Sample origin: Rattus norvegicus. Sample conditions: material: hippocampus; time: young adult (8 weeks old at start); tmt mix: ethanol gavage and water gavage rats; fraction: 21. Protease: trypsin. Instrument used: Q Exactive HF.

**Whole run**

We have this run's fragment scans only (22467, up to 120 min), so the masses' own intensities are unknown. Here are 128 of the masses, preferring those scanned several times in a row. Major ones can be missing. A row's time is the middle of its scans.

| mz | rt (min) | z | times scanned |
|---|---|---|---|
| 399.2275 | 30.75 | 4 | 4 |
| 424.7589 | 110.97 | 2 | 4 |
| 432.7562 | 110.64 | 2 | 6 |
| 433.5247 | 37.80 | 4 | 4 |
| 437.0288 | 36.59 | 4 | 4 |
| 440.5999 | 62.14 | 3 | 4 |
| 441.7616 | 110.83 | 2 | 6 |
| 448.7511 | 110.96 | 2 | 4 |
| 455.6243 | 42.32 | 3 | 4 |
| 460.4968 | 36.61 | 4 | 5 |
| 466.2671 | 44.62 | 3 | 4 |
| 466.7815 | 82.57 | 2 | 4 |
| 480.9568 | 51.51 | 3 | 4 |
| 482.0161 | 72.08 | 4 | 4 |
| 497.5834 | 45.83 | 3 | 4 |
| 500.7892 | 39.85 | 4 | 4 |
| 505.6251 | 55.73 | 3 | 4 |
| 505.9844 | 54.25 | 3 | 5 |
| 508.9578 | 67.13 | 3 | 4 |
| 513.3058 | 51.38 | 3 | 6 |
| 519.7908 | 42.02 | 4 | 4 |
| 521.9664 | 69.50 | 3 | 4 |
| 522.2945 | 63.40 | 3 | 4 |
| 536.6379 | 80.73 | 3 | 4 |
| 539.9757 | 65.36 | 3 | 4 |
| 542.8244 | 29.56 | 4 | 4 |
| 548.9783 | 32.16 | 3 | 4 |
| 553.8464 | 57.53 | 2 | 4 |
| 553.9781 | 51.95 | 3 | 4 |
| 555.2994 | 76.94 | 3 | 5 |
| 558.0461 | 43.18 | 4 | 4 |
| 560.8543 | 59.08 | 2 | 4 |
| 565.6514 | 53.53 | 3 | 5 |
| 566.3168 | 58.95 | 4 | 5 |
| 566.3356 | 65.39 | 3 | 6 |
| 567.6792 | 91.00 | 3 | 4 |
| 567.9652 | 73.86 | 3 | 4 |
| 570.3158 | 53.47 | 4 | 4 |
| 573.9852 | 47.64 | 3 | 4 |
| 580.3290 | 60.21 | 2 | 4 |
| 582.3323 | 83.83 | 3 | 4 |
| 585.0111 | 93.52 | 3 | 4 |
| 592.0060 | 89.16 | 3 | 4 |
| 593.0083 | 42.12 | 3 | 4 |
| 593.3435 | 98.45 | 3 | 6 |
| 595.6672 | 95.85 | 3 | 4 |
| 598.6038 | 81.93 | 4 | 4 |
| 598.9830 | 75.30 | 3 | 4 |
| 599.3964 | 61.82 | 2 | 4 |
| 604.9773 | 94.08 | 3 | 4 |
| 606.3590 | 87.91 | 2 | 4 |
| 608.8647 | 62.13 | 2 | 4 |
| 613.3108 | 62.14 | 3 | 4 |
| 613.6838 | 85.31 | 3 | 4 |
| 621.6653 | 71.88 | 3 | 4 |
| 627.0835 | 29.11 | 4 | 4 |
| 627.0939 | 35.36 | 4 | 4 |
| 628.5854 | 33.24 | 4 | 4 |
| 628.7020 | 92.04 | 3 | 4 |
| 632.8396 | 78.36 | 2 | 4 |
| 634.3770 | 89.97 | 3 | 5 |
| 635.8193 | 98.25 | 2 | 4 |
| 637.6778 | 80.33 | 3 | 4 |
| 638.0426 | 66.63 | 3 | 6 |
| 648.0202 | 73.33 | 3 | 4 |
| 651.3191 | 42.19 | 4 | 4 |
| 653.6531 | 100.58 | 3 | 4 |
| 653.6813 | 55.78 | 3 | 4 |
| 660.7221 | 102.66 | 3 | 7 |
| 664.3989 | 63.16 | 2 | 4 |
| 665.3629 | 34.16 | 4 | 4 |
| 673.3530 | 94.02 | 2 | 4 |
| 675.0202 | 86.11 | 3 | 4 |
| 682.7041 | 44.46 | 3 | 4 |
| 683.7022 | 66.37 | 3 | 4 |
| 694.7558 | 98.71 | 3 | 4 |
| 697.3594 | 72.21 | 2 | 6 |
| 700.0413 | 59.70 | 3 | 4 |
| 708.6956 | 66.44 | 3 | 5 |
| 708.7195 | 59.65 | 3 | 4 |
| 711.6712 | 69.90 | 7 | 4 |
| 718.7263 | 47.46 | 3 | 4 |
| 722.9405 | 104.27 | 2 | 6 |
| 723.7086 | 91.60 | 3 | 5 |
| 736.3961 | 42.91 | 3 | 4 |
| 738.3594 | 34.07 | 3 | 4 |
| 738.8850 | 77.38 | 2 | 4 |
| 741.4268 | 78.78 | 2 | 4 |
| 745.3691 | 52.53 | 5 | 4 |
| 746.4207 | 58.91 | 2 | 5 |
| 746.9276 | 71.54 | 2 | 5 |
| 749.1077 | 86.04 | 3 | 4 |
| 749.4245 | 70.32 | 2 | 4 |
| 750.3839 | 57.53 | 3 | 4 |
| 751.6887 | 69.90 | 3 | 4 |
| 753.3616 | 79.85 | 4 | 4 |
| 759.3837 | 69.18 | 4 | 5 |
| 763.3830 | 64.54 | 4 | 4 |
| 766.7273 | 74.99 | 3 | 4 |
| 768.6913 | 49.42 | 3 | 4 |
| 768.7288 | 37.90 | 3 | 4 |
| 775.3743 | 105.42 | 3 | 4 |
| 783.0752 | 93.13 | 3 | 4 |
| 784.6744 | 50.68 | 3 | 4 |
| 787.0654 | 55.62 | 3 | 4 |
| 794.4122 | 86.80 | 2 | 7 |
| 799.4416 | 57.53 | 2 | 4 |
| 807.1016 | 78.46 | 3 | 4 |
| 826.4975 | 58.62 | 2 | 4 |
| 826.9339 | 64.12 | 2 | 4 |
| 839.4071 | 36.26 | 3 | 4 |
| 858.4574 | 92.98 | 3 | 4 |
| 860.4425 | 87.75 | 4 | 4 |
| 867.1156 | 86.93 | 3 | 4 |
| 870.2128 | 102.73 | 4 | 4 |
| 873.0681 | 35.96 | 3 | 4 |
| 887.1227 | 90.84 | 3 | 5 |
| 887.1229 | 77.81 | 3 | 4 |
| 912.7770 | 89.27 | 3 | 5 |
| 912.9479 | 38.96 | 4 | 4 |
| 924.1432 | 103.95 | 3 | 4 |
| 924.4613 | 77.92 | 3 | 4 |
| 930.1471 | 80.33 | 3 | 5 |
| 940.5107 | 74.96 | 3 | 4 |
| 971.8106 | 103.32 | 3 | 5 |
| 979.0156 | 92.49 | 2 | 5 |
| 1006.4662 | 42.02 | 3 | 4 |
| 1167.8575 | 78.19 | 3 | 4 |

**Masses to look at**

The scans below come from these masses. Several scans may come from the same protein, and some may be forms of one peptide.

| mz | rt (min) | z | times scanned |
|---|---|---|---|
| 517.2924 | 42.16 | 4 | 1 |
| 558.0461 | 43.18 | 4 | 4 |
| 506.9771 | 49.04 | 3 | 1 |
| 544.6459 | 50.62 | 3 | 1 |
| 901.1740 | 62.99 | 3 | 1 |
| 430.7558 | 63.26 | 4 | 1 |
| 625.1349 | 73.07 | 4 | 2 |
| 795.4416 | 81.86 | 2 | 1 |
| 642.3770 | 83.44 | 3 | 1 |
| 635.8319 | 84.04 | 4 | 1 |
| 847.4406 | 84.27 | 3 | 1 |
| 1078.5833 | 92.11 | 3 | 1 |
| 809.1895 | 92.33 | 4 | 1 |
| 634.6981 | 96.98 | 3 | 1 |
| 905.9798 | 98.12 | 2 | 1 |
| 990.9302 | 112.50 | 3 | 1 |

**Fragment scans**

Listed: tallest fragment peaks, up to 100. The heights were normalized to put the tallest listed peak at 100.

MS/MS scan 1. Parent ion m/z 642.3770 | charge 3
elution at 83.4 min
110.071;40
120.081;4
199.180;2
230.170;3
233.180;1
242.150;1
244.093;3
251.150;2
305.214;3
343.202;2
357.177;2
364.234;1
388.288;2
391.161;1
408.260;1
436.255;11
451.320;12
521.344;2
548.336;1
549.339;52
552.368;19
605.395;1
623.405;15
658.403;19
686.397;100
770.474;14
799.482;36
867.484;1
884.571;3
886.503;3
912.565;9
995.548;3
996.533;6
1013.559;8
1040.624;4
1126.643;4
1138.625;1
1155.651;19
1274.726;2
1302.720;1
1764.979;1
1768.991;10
Fragment annotation:
mz,ion
451.320,y1+ +K[+304.2071]
552.368,y2+ +T
623.405,y3+ +A
770.474,y4+ +F
1013.559,y6+ +QD
1126.643,y7+ +I
436.255,b1+ +[+304.2071]-M
549.339,b2+ +L
686.397,b3+ +H
799.482,b4+ +L
912.565,b5+ +I
1040.624,b6+ +Q
1155.651,b7+ +D
1302.720,b8+ +F
605.395,y3-H2O+
867.484,y5-H2O+
995.548,y6-H2O+
996.533,y6-NH3+
1138.625,b7-NH3+
408.260,a1+
521.344,a2+
658.403,a3+
884.571,a5+
1274.726,a8+
242.150,internal IQ
244.093,internal QD
251.150,internal LH
357.177,internal IQD
364.234,internal LHL
391.161,internal QDF
110.071,imm H
120.081,imm F
305.214,intact tag
ID: [+304.2071]-MLHLIQDFATK[+304.2071] [0.99]
From: Isoleucine--tRNA ligase, mitochondrial (Iars2, A0A0G2K261)

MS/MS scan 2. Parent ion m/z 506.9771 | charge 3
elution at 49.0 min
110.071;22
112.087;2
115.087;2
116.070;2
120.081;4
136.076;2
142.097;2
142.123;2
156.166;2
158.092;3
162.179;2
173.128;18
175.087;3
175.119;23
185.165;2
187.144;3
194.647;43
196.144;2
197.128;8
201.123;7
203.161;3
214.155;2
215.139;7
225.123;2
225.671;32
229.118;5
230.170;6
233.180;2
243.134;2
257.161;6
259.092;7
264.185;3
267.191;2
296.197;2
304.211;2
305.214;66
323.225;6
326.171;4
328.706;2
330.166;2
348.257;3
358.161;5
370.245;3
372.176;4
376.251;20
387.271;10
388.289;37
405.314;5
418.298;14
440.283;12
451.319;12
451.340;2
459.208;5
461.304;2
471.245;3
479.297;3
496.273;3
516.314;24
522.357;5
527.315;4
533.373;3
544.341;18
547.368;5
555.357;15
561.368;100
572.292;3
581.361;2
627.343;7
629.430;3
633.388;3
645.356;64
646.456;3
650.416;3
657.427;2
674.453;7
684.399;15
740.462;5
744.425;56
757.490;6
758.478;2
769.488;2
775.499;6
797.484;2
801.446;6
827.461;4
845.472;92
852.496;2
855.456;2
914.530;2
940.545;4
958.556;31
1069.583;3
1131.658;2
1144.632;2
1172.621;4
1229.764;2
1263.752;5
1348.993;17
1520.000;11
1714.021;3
Fragment annotation:
mz,ion
175.119,y1+ +R
387.271,y3+ +LV
516.314,y4+ +E
645.356,y5+ +E
744.425,y6+ +V
845.472,y7+ +T
958.556,y8+ +I
561.368,b2+ +K[+304.2071]Q
674.453,b3+ +I
775.499,b4+ +T
158.092,y1-NH3+
257.161,y2-NH3+
370.245,y3-NH3+
627.343,y5-H2O+
827.461,y7-H2O+
940.545,y8-H2O+
1069.583,y9-NH3+
544.341,b2-NH3+
657.427,b3-NH3+
757.490,b4-H2O+
758.478,b4-NH3+
405.314,a1+
533.373,a2+
646.456,a3+
173.128,internal TV-CO
187.144,internal IT-CO
197.128,internal IT-H2O
201.123,internal TV
215.139,internal IT
225.123,internal EL-H2O
229.118,internal VE
243.134,internal EL
259.092,internal EE
330.166,internal TVE
358.161,internal VEE
372.176,internal EEL
459.208,internal TVEE
471.245,internal VEEL
112.087,imm R-NH3
305.214,intact tag
ID: K[+304.2071]QITVEELVR [0.98]
From: Plectin (Plec, P30427)

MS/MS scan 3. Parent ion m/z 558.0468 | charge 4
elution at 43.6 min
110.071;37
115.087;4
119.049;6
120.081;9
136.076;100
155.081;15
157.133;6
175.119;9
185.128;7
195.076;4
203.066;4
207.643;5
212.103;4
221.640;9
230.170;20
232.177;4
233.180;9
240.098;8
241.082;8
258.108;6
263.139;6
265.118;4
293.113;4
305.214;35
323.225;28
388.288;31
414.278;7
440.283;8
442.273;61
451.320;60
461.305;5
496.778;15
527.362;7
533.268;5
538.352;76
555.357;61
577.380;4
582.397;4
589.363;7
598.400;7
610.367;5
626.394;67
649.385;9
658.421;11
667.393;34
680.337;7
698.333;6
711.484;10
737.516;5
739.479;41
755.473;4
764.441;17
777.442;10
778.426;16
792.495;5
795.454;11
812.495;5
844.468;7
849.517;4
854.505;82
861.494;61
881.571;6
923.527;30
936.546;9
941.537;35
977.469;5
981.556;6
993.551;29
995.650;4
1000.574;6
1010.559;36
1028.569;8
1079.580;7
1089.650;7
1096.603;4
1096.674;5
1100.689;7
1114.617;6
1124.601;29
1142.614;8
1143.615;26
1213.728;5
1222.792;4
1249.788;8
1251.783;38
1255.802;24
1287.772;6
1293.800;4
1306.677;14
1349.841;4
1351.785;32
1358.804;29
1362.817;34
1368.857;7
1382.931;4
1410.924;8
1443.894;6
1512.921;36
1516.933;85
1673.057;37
Fragment annotation:
mz,ion
451.320,y1+ +K[+304.2071]
538.352,y2+ +S
667.393,y3+ +E
795.454,y4+ +Q
442.273,b1+ +[+304.2071]-H
221.640,b1++
555.357,b2+ +L
626.394,b3+ +A
739.479,b4+ +I
854.505,b5+ +D
941.537,b6+ +S
1028.569,b7+ +S
1142.614,b8+ +N
649.385,y3-H2O+
777.442,y4-H2O+
778.426,y4-NH3+
923.527,b6-H2O+
1010.559,b7-H2O+
1124.601,b8-H2O+
414.278,a1+
527.362,a2+
598.400,a3+
711.484,a4+
1000.574,a7+
1114.617,a8+
157.133,internal LA-CO
185.128,internal LA
203.066,internal DS
240.098,internal EQ-H2O
258.108,internal EQ
265.118,internal YE-CO
293.113,internal YE
110.071,imm H
136.076,imm Y
305.214,intact tag
ID: [+304.2071]-HLAIDSSNYEQESK[+304.2071] [0.99]
From: Metabotropic glutamate receptor 3 (Grm3, P31422)

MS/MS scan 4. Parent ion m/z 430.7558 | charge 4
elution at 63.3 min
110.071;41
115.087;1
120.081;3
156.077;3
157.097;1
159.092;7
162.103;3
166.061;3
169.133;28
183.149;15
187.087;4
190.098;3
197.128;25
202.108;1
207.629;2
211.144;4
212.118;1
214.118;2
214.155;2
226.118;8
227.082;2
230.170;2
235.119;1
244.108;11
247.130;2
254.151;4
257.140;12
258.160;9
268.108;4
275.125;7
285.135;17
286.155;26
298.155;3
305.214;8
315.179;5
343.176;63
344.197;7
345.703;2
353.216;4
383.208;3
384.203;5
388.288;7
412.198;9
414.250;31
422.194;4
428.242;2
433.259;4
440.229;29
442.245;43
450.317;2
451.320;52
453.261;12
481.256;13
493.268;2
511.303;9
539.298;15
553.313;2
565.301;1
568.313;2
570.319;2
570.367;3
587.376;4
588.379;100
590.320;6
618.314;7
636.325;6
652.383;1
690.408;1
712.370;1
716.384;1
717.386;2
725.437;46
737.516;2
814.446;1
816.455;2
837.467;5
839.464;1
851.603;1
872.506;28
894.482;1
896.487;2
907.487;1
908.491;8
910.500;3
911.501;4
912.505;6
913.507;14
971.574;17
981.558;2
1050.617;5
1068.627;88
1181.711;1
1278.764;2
Fragment annotation:
mz,ion
451.320,y1+ +K[+304.2071]
588.379,y2+ +H
725.437,y3+ +H
872.506,y4+ +F
971.574,y5+ +V
1068.627,y6+ +P
1181.711,y7+ +I
1278.764,y8+ +P
286.155,b2+ +VW
343.176,b3+ +G
442.245,b4+ +V
539.298,b5+ +P
652.383,b6+ +I
570.367,y2-H2O+
428.242,y4-NH3++
258.160,a2+
315.179,a3+
414.250,a4+
511.303,a5+
157.097,internal GV
169.133,internal VP-CO
183.149,internal PI-CO
197.128,internal VP
211.144,internal PI
244.108,internal WG
247.130,internal HH-CO
254.151,internal GVP
257.140,internal FH-CO
275.125,internal HH
285.135,internal FH
344.197,internal PVF
384.203,internal VFH
422.194,internal FHH
440.229,internal WGVP
481.256,internal PVFH
618.314,internal PVFHH
110.071,imm H
120.081,imm F
159.092,imm W
305.214,intact tag
ID: VWGVPIPVFHHK[+304.2071] [0.99]
From: Isoleucine--tRNA ligase, mitochondrial (Iars2, A0A0G2K261)

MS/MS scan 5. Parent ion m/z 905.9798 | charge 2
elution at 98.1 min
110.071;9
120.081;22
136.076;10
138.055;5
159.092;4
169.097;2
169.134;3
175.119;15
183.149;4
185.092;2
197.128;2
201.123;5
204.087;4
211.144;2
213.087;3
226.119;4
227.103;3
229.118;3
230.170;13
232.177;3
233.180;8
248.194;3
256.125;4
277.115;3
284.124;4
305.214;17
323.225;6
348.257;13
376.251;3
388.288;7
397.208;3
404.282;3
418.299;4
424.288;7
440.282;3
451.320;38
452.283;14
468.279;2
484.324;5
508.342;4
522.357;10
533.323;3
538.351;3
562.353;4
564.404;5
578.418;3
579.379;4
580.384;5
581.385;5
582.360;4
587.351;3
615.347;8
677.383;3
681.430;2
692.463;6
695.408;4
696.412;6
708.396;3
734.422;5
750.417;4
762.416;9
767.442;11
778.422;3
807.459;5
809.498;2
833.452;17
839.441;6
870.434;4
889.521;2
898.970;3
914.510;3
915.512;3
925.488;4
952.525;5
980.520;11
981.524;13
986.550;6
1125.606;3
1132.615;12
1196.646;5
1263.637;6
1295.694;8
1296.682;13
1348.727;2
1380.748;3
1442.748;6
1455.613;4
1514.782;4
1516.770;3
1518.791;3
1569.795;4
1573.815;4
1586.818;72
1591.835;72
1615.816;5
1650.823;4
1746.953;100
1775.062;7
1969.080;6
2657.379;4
Fragment annotation:
mz,ion
175.119,y1+ +R
452.283,b1+ +[+304.2071]-F
615.347,b2+ +Y
762.416,b3+ +F
833.452,b4+ +A
980.520,b5+ +F
1263.637,b8+ +PGE
484.324,y4-CH4SO+
767.442,y7-CH4SO+
914.510,y8-CH4SO+
1132.615,y10-CH4SO+
424.288,a1+
587.351,a2+
734.422,a3+
952.525,a5+
120.081,imm F
136.076,imm Y
305.214,intact tag
915.512,y8-CH4SO+ isotope
981.524,b5+ isotope
ID: [+304.2071]-FYFAFPGEILM[+15.9949]R [0.99]
From: Excitatory amino acid transporter 3 (Slc1a1, P51907)

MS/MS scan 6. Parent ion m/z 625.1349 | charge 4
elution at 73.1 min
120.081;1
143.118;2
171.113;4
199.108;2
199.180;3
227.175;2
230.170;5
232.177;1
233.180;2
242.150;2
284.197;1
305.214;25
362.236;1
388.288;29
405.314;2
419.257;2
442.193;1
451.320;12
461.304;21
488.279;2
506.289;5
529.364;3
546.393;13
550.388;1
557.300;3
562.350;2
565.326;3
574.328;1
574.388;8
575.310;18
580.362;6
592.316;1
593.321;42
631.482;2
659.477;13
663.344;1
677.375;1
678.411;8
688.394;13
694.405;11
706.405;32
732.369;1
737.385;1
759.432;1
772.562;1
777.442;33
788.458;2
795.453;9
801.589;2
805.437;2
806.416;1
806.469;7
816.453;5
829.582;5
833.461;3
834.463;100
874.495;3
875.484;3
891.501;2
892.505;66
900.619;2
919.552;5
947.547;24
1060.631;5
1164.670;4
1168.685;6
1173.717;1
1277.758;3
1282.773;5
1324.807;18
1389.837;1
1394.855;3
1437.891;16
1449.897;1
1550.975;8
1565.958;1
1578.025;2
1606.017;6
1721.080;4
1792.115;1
Fragment annotation:
mz,ion
451.320,y1+ +K[+304.2071]
580.362,y2+ +E
694.405,y3+ +N
795.453,y4+ +T
892.505,y5+ +P
1324.807,y6+ +K[+304.2071]
1437.891,y7+ +L
1550.975,y8+ +L
1721.080,y10+ +GL
1792.115,y11+ +A
362.236,b1+ +[+304.2071]-G
419.257,b2+ +G
506.289,b3+ +S
593.321,b4+ +S
706.405,b5+ +I
777.442,b6+ +A
834.463,b7+ +G
947.547,b8+ +L
1060.631,b9+ +L
1173.717,b10+ +L
1606.017,b11+ +K[+304.2071]
562.350,y2-H2O+
677.375,y3-NH3+
874.495,y5-H2O+
875.484,y5-NH3+
488.279,b3-H2O+
575.310,b4-H2O+
688.394,b5-H2O+
759.432,b6-H2O+
816.453,b7-H2O+
565.326,a4+
678.411,a5+
806.469,a7+
919.552,a8+
1578.025,a11+
143.118,internal GL-CO
171.113,internal GL
199.108,internal PT
199.180,internal LL-CO
227.175,internal LL
242.150,internal IAG
284.197,internal GLL
442.193,internal PTNE
546.393,internal LK[+304.2071]
659.477,internal LLK[+304.2071]
772.562,internal LLLK[+304.2071]
305.214,intact tag
ID: [+304.2071]-GGSSIAGLLLK[+304.2071]PTNEK[+304.2071] [0.99]
From: Plectin (Plec, P30427)

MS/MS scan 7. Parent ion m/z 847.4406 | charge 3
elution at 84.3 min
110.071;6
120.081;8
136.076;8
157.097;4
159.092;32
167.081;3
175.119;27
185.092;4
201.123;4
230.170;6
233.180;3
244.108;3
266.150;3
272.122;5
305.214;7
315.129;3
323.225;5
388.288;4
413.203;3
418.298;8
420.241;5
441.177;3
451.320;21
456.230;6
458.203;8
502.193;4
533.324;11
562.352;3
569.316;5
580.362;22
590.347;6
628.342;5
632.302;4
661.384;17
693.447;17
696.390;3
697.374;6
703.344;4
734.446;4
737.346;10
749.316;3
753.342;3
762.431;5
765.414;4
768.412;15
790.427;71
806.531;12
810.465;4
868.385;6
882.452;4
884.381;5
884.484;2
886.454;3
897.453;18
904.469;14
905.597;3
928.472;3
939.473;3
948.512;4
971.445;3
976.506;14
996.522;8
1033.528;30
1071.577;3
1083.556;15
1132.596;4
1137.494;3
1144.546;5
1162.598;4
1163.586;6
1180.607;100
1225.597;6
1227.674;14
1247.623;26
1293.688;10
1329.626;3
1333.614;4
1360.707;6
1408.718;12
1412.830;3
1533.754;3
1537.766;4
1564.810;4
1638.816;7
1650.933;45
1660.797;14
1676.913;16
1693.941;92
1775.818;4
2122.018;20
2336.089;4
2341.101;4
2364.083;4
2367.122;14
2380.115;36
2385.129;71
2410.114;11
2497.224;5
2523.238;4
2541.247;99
Fragment annotation:
mz,ion
175.119,y1+ +R
456.230,y4+ +GSH
569.316,y5+ +L
697.374,y6+ +Q
768.412,y7+ +A
897.453,y8+ +E
996.522,y9+ +V
1083.556,y10+ +S
1180.607,y11+ +P
1293.688,y12+ +L
1408.718,y13+ +D
1564.810,y15+ +GV
418.298,b1+ +[+304.2071]-I
533.324,b2+ +D
590.347,b3+ +G
661.384,b4+ +A
790.427,b5+ +E
976.506,b6+ +W
1033.528,b7+ +G
1132.596,b8+ +V
1247.623,b9+ +D
1360.707,b10+ +L
1162.598,y11-H2O+
1163.586,y11-NH3+
562.352,a3+
762.431,a5+
948.512,a6+
272.122,internal GVD
413.203,internal DLPS
458.203,internal WGVD
110.071,imm H
159.092,imm W
305.214,intact tag
ID: [+304.2071]-IDGAEWGVDLPSVEAQLGSHR [0.99]
From: Plectin (Plec, P30427)

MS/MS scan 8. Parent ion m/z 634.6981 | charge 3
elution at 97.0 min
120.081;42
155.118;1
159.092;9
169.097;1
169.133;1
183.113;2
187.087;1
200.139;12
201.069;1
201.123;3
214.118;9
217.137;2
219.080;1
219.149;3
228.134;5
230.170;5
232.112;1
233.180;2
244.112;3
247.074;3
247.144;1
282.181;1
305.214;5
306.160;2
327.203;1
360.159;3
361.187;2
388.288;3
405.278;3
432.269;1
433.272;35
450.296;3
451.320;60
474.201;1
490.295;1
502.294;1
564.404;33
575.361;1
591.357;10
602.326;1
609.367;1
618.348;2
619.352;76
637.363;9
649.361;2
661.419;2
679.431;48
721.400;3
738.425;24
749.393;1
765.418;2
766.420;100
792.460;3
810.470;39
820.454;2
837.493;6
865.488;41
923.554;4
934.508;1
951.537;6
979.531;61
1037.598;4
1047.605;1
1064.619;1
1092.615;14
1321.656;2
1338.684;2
Fragment annotation:
mz,ion
451.320,y1+ +K[+304.2071]
564.404,y2+ +I
679.431,y3+ +D
810.470,y4+ +M
923.554,y5+ +I
1037.598,y6+ +N
433.272,b1+ +[+304.2071]-Q
619.352,b2+ +W
766.420,b3+ +F
865.488,b4+ +V
979.531,b5+ +N
1092.615,b6+ +I
1338.684,b8+ +MD
661.419,y3-H2O+
792.460,y4-H2O+
602.326,b2-NH3+
749.393,b3-NH3+
1321.656,b8-NH3+
405.278,a1+
591.357,a2+
738.425,a3+
837.493,a4+
1064.619,a6+
951.537,prec++
200.139,internal NI-CO
214.118,internal VN
219.080,internal MD-CO
219.149,internal FV-CO
228.134,internal NI
247.074,internal MD
247.144,internal FV
327.203,internal VNI
360.159,internal IMD
361.187,internal FVN
474.201,internal NIMD
120.081,imm F
159.092,imm W
305.214,intact tag
ID: [+304.2071]-QWFVNIMDIK[+304.2071] [0.99]
From: Isoleucine--tRNA ligase, mitochondrial (Iars2, A0A0G2K261)

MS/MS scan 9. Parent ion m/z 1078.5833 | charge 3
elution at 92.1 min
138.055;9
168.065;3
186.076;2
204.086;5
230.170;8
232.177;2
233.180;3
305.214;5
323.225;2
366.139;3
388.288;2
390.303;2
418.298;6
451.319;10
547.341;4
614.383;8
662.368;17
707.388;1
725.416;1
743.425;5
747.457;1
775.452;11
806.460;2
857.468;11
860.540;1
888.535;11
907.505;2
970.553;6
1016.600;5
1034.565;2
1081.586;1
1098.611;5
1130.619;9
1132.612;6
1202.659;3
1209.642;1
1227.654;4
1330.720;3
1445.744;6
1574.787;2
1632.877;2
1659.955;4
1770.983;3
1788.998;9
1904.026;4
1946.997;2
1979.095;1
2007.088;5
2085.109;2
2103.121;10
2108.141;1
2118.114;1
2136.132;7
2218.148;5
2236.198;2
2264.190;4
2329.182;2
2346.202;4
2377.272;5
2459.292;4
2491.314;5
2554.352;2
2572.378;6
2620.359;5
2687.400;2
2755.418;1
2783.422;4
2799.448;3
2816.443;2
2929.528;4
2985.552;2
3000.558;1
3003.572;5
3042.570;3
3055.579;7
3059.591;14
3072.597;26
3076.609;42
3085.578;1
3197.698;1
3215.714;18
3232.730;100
Fragment annotation:
mz,ion
451.319,y1+ +K[+304.2071]
614.383,y2+ +Y
743.425,y3+ +E
857.468,y4+ +N
970.553,y5+ +L
1098.611,y6+ +Q
1227.654,y7+ +E
1659.955,y8+ +K[+304.2071]
1788.998,y9+ +E
1904.026,y10+ +D
2103.121,y12+ +AQ
2218.148,y13+ +D
2346.202,y14+ +Q
2459.292,y15+ +L
2572.378,y16+ +L
2687.400,y17+ +D
2816.443,y18+ +E
418.298,b1+ +[+304.2071]-L
547.341,b2+ +E
662.368,b3+ +D
775.452,b4+ +L
888.535,b5+ +L
1016.600,b6+ +Q
1202.659,b8+ +DA
1330.720,b9+ +Q
1445.744,b10+ +D
1574.787,b11+ +E
2007.088,b12+ +K[+304.2071]
2136.132,b13+ +E
2264.190,b14+ +Q
2377.272,b15+ +L
2491.314,b16+ +N
2620.359,b17+ +E
2783.422,b18+ +Y
725.416,y3-H2O+
1081.586,y6-NH3+
1209.642,y7-H2O+
1770.983,y9-H2O+
2085.109,y12-H2O+
2329.182,y14-NH3+
2554.352,y16-H2O+
2118.114,b13-H2O+
390.303,a1+
747.457,a4+
860.540,a5+
1979.095,a12+
2108.141,a13+
2236.198,a14+
2755.418,a18+
305.214,intact tag
ID: [+304.2071]-LEDLLQDAQDEK[+304.2071]EQLNEYK[+304.2071] [0.99]
From: Plectin (Plec, P30427)

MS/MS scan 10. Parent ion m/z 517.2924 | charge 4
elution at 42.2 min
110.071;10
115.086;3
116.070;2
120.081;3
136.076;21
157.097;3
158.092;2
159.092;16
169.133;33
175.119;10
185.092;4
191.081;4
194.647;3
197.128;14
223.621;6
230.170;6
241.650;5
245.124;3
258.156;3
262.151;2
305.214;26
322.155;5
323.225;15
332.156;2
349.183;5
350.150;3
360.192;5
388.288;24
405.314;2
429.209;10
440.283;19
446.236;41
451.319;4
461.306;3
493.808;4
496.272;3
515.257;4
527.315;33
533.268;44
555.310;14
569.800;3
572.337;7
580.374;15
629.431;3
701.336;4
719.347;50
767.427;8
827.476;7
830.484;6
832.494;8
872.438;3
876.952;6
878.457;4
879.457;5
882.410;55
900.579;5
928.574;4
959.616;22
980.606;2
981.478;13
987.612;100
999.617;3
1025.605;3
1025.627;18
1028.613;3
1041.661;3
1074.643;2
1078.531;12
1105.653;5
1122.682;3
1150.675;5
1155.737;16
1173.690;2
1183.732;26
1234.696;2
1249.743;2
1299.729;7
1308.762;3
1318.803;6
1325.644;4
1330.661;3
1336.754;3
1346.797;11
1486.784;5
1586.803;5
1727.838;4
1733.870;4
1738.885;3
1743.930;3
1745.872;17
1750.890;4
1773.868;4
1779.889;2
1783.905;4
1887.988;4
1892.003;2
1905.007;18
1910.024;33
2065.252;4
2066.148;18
Fragment annotation:
mz,ion
175.119,y1+ +R
262.151,y2+ +S
349.183,y3+ +S
446.236,y4+ +P
223.621,y4++
533.268,y5+ +S
719.347,y6+ +W
882.410,y7+ +Y
981.478,y8+ +V
1078.531,y9+ +P
555.310,b2+ +[+304.2071]-SY
987.612,b3+ +K[+304.2071]
1183.732,b5+ +PV
1346.797,b6+ +Y
158.092,y1-NH3+
245.124,y2-NH3+
332.156,y3-NH3+
429.209,y4-NH3+
515.257,y5-H2O+
701.336,y6-H2O+
527.315,a2+
959.616,a3+
1155.737,a5+
1318.803,a6+
157.097,internal SP-CO
169.133,internal PV-CO
185.092,internal SP
197.128,internal PV
322.155,internal YW-CO
350.150,internal YW
360.192,internal PVY
629.431,internal K[+304.2071]PV
136.076,imm Y
159.092,imm W
305.214,intact tag
ID: [+304.2071]-SYK[+304.2071]PVYWSPSSR isolated at M+1 [0.99]
From: Isoleucine--tRNA ligase, mitochondrial (Iars2, A0A0G2K261)

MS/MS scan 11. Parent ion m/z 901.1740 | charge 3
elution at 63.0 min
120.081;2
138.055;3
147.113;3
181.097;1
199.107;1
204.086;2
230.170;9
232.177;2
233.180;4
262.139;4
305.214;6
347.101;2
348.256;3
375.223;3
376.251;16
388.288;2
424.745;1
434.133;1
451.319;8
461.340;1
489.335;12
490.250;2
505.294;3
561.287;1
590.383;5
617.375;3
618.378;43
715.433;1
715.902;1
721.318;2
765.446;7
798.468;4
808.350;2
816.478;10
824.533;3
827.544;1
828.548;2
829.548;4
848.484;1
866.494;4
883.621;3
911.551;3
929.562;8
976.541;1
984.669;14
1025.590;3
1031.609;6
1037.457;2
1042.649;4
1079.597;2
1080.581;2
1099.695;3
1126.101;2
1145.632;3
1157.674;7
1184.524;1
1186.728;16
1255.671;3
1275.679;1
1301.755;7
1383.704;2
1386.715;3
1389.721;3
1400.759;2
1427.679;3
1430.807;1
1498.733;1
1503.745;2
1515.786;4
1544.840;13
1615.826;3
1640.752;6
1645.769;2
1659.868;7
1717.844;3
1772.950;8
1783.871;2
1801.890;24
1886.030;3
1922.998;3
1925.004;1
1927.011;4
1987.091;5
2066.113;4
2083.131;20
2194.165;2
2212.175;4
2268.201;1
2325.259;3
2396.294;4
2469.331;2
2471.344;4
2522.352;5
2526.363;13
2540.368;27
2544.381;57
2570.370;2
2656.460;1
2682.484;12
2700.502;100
Fragment annotation:
mz,ion
451.319,y1+ +K[+304.2071]
883.621,y2+ +K[+304.2071]
984.669,y3+ +T
1099.695,y4+ +D
1186.728,y5+ +S
1301.755,y6+ +D
1430.807,y7+ +E
715.902,y7++
1544.840,y8+ +N
1659.868,y9+ +D
1772.950,y10+ +L
1886.030,y11+ +I
1987.091,y12+ +T
376.251,b1+ +[+304.2071]-A
489.335,b2+ +L
618.378,b3+ +E
715.433,b4+ +P
816.478,b5+ +T
929.562,b6+ +I
1042.649,b7+ +L
1157.674,b8+ +D
1400.759,b10+ +NE
1515.786,b11+ +D
1717.844,b13+ +SD
1126.101,b15++ +TK[+304.2071]
2066.113,y13-H2O+
798.468,b5-H2O+
911.551,b6-H2O+
348.256,a1+
461.340,a2+
590.383,a3+
305.214,intact tag
ID: [+304.2071]-ALEPTILDNEDSDTK[+304.2071]K[+304.2071] [0.99]
From: Excitatory amino acid transporter 3 (Slc1a1, P51907)

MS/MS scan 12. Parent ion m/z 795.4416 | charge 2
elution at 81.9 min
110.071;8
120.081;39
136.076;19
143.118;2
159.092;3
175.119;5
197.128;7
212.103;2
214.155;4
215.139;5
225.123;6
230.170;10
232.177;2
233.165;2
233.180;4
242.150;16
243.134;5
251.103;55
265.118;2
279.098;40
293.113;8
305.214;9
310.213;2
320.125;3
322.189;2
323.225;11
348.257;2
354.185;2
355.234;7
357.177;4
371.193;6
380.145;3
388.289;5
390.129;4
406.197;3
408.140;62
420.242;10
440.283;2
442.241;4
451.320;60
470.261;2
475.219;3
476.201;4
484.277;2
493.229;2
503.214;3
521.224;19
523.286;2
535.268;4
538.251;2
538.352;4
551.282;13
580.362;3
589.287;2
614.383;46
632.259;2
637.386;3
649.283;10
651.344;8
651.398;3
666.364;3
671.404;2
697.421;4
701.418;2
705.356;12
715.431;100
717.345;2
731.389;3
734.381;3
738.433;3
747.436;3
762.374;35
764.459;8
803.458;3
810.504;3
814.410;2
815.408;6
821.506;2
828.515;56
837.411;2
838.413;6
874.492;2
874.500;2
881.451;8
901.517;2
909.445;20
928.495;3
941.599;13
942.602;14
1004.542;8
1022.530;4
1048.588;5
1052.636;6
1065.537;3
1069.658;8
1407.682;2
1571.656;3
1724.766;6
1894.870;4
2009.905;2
Fragment annotation:
mz,ion
451.320,y1+ +K[+304.2071]
614.383,y2+ +Y
715.431,y3+ +T
828.515,y4+ +I
941.599,y5+ +L
1069.658,y6+ +Q
279.098,b2+ +DY
408.140,b3+ +E
521.224,b4+ +L
649.283,b5+ +Q
762.374,b6+ +L
697.421,y3-H2O+
810.504,y4-H2O+
1052.636,y6-NH3+
390.129,b3-H2O+
503.214,b4-H2O+
632.259,b5-NH3+
251.103,a2+
380.145,a3+
493.229,a4+
197.128,internal IT-H2O
214.155,internal LQ-CO
215.139,internal IT
225.123,internal EL-H2O
242.150,internal LQ
243.134,internal EL
265.118,internal TY
293.113,internal YE
355.234,internal LQL
371.193,internal ELQ
406.197,internal YEL
484.277,internal ELQL
136.076,imm Y
305.214,intact tag
942.602,y5+ isotope
ID: DYELQLITYK[+304.2071] [0.99]
From: Plectin (Plec, P30427)

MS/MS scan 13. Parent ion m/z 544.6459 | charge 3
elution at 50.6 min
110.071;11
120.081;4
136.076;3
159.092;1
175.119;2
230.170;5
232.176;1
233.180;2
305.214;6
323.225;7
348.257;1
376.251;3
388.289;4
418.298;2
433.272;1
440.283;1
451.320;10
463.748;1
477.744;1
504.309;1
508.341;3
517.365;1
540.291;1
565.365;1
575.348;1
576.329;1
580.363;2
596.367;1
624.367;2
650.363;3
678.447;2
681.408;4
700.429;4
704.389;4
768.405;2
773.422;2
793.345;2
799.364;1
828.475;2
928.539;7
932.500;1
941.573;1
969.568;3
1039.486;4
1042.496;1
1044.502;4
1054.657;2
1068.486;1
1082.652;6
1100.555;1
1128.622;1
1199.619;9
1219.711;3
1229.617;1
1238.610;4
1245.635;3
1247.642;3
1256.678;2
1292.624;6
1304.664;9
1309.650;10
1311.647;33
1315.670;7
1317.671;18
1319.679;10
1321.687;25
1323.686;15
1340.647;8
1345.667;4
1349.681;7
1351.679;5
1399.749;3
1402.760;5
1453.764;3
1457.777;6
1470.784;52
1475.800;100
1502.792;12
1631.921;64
Fragment annotation:
mz,ion
451.320,y1+ +K[+304.2071]
508.341,y2+ +G
678.447,y4+ +GL
928.539,y6+ +VE[+21.9819]
1128.622,y8+ +AE
1256.678,y9+ +Q
376.251,b1+ +[+304.2071]-A
504.309,b2+ +Q
575.348,b3+ +A
704.389,b4+ +E
348.257,a1+
1631.921,prec+
305.214,intact tag
ID: [+304.2071]-AQAEVEGLGK[+304.2071] + a sodium ion in place of a proton (+21.982 Da) (site open) [0.40]; alternatively another sequence or form [0.60]
From: Plectin (Plec, P30427), if the peptide is right

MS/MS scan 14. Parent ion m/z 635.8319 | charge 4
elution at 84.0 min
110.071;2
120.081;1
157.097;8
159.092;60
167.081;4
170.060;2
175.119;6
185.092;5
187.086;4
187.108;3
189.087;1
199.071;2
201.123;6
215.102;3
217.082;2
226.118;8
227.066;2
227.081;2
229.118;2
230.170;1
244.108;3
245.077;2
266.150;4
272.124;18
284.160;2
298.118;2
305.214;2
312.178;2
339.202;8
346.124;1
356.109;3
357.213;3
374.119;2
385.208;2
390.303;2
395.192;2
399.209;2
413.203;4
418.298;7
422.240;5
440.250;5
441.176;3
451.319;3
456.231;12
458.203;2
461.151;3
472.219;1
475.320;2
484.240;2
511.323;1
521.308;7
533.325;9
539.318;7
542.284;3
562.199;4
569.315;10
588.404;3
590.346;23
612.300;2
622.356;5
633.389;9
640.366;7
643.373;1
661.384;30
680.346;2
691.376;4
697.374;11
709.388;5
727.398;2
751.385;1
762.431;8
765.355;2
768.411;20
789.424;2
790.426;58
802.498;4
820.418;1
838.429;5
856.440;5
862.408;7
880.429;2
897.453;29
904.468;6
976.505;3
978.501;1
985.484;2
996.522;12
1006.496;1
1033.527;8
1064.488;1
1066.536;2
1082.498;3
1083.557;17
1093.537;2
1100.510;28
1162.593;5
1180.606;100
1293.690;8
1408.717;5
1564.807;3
The same neutral mass as scan 7, in a different charge state and at about the same time. Recurring here: that scan's y7+, y8+, y9+, y10+, y11+, y12+, y13+ and y15+.
Fragment annotation:
mz,ion
175.119,y1+ +R
312.178,y2+ +H
399.209,y3+ +S
456.231,y4+ +G
569.315,y5+ +L
697.374,y6+ +Q
768.411,y7+ +A
897.453,y8+ +E
996.522,y9+ +V
1083.557,y10+ +S
542.284,y10++
1180.606,y11+ +P
1293.690,y12+ +L
1408.717,y13+ +D
1564.807,y15+ +GV
418.298,b1+ +[+304.2071]-I
533.325,b2+ +D
590.346,b3+ +G
661.384,b4+ +A
790.426,b5+ +E
976.505,b6+ +W
1033.527,b7+ +G
680.346,y6-NH3+
751.385,y7-NH3+
880.429,y8-NH3+
1066.536,y10-NH3+
1162.593,y11-H2O+
643.373,b4-H2O+
390.303,a1+
633.389,a4+
762.431,a5+
157.097,internal GV
167.081,internal PS-H2O
185.092,internal PS
187.108,internal SV
201.123,internal DL-CO
215.102,internal VD
229.118,internal DL
244.108,internal WG
266.150,internal PSV-H2O
272.124,internal GVD
284.160,internal PSV
385.208,internal GVDL
413.203,internal DLPS
458.203,internal WGVD
472.219,internal EWGV
484.240,internal PSVEA
612.300,internal PSVEAQ
110.071,imm H
159.092,imm W
305.214,intact tag
ID: [+304.2071]-IDGAEWGVDLPSVEAQLGSHR [0.99]
From: Plectin (Plec, P30427)

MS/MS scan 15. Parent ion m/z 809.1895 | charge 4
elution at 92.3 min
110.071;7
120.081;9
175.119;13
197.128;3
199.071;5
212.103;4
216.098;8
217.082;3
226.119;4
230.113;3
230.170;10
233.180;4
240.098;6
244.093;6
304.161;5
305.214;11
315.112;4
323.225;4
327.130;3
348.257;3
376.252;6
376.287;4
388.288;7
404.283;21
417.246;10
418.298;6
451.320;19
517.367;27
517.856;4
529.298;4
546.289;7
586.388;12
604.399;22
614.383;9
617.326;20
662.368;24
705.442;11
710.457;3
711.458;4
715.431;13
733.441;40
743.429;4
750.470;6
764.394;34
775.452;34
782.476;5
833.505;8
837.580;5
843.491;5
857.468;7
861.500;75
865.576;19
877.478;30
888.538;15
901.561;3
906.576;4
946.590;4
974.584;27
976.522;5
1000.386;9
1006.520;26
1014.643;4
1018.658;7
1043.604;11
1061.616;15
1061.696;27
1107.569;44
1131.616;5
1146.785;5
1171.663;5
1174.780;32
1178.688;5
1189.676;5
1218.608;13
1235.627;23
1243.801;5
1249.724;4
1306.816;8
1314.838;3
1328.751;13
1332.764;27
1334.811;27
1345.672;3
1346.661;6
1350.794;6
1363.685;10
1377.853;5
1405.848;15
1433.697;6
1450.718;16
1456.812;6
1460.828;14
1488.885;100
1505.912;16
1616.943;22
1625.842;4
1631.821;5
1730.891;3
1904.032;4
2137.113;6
Same neutral mass as scan 9, at another charge and at about the same time. Recurring here: that scan's b3+, b4+, b5+, y1+, y2+, y3+, y4+ and y10+.
Fragment annotation:
mz,ion
451.320,y1+ +K[+304.2071]
614.383,y2+ +Y
743.429,y3+ +E
857.468,y4+ +N
1904.032,y10+
418.298,b1+ +[+304.2071]-L
662.368,b3+ +ED
775.452,b4+ +L
888.538,b5+ +L
1131.616,b7+ +QD
305.214,intact tag
ID: [+304.2071]-LEDLLQDAQDEK[+304.2071]EQLNEYK[+304.2071] [0.90]
From: Plectin (Plec, P30427)

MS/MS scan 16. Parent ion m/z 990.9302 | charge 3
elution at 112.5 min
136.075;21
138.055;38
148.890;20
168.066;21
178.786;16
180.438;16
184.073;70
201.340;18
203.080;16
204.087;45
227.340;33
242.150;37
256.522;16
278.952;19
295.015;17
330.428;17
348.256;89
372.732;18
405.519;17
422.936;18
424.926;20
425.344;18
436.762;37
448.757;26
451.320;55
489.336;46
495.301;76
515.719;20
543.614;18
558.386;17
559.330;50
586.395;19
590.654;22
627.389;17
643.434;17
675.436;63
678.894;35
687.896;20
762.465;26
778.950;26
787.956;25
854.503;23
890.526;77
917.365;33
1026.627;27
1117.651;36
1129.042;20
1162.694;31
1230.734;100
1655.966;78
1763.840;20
Fragment annotation:
mz,ion
675.436,b4+
762.465,b5+ +S
890.526,b6+ +Q
1117.651,b8+ +VQ
1230.734,b9+ +L
1655.966,b14-H2O+
242.150,internal AGL
ID: [+304.2071]-GLSISQVQLSGVTVLVLAVLSSAGLAAI [0.60]; alternatively another sequence or form [0.40]
From: Succinate dehydrogenase cytochrome b560 subunit, mitochondrial (Sdhc, F7FI92), if the peptide is right

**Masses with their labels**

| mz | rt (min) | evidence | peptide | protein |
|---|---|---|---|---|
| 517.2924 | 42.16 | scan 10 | [+304.2071]-SYK[+304.2071]PVYWSPSSR isolated at M+1 | Iars2 |
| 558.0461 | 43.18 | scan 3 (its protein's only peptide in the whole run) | [+304.2071]-HLAIDSSNYEQESK[+304.2071] | Grm3 (rests on one peptide) |
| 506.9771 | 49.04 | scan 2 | K[+304.2071]QITVEELVR | Plec |
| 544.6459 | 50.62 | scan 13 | [+304.2071]-AQAEVEGLGK[+304.2071] with a sodium ion in place of a proton (+21.982 Da); the site is not settled (only a guess) | Plec, if the peptide is right |
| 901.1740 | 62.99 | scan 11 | [+304.2071]-ALEPTILDNEDSDTK[+304.2071]K[+304.2071] | Slc1a1 |
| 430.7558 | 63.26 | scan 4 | VWGVPIPVFHHK[+304.2071] | Iars2 |
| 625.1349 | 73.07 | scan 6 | [+304.2071]-GGSSIAGLLLK[+304.2071]PTNEK[+304.2071] | Plec |
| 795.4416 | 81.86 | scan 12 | DYELQLITYK[+304.2071] | Plec |
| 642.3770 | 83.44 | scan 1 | [+304.2071]-MLHLIQDFATK[+304.2071] | Iars2 |
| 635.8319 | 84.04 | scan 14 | [+304.2071]-IDGAEWGVDLPSVEAQLGSHR | Plec |
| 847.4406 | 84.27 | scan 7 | [+304.2071]-IDGAEWGVDLPSVEAQLGSHR | Plec |
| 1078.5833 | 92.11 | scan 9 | [+304.2071]-LEDLLQDAQDEK[+304.2071]EQLNEYK[+304.2071] | Plec |
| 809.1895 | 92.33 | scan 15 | [+304.2071]-LEDLLQDAQDEK[+304.2071]EQLNEYK[+304.2071] | Plec |
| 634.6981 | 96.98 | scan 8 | [+304.2071]-QWFVNIMDIK[+304.2071] | Iars2 |
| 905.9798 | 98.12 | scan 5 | [+304.2071]-FYFAFPGEILM[+15.9949]R | Slc1a1 |
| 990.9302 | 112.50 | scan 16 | [+304.2071]-GLSISQVQLSGVTVLVLAVLSSAGLAAI (uncertain) | Sdhc, if the peptide is right |

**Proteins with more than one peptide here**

- Scans 1, 4, 8 and 10: 4 peptides of Isoleucine--tRNA ligase, mitochondrial (Iars2, A0A0G2K261). These scans cover residues 239-250, 480-489, 527-538 and 759-769 of its 986 residues.
- Scans 2, 6, 7, 9, 12, 14 and 15: 5 peptides of Plectin (Plec, P30427). These scans cover residues 679-699, 900-918, 1421-1430, 2834-2849 and 4030-4039 of its 4687 residues. Scan 13 may belong here too.
- Scans 5 and 11: 2 peptides of Excitatory amino acid transporter 3 (Slc1a1, P51907). These scans cover residues 50-61 and 485-500 of its 523 residues.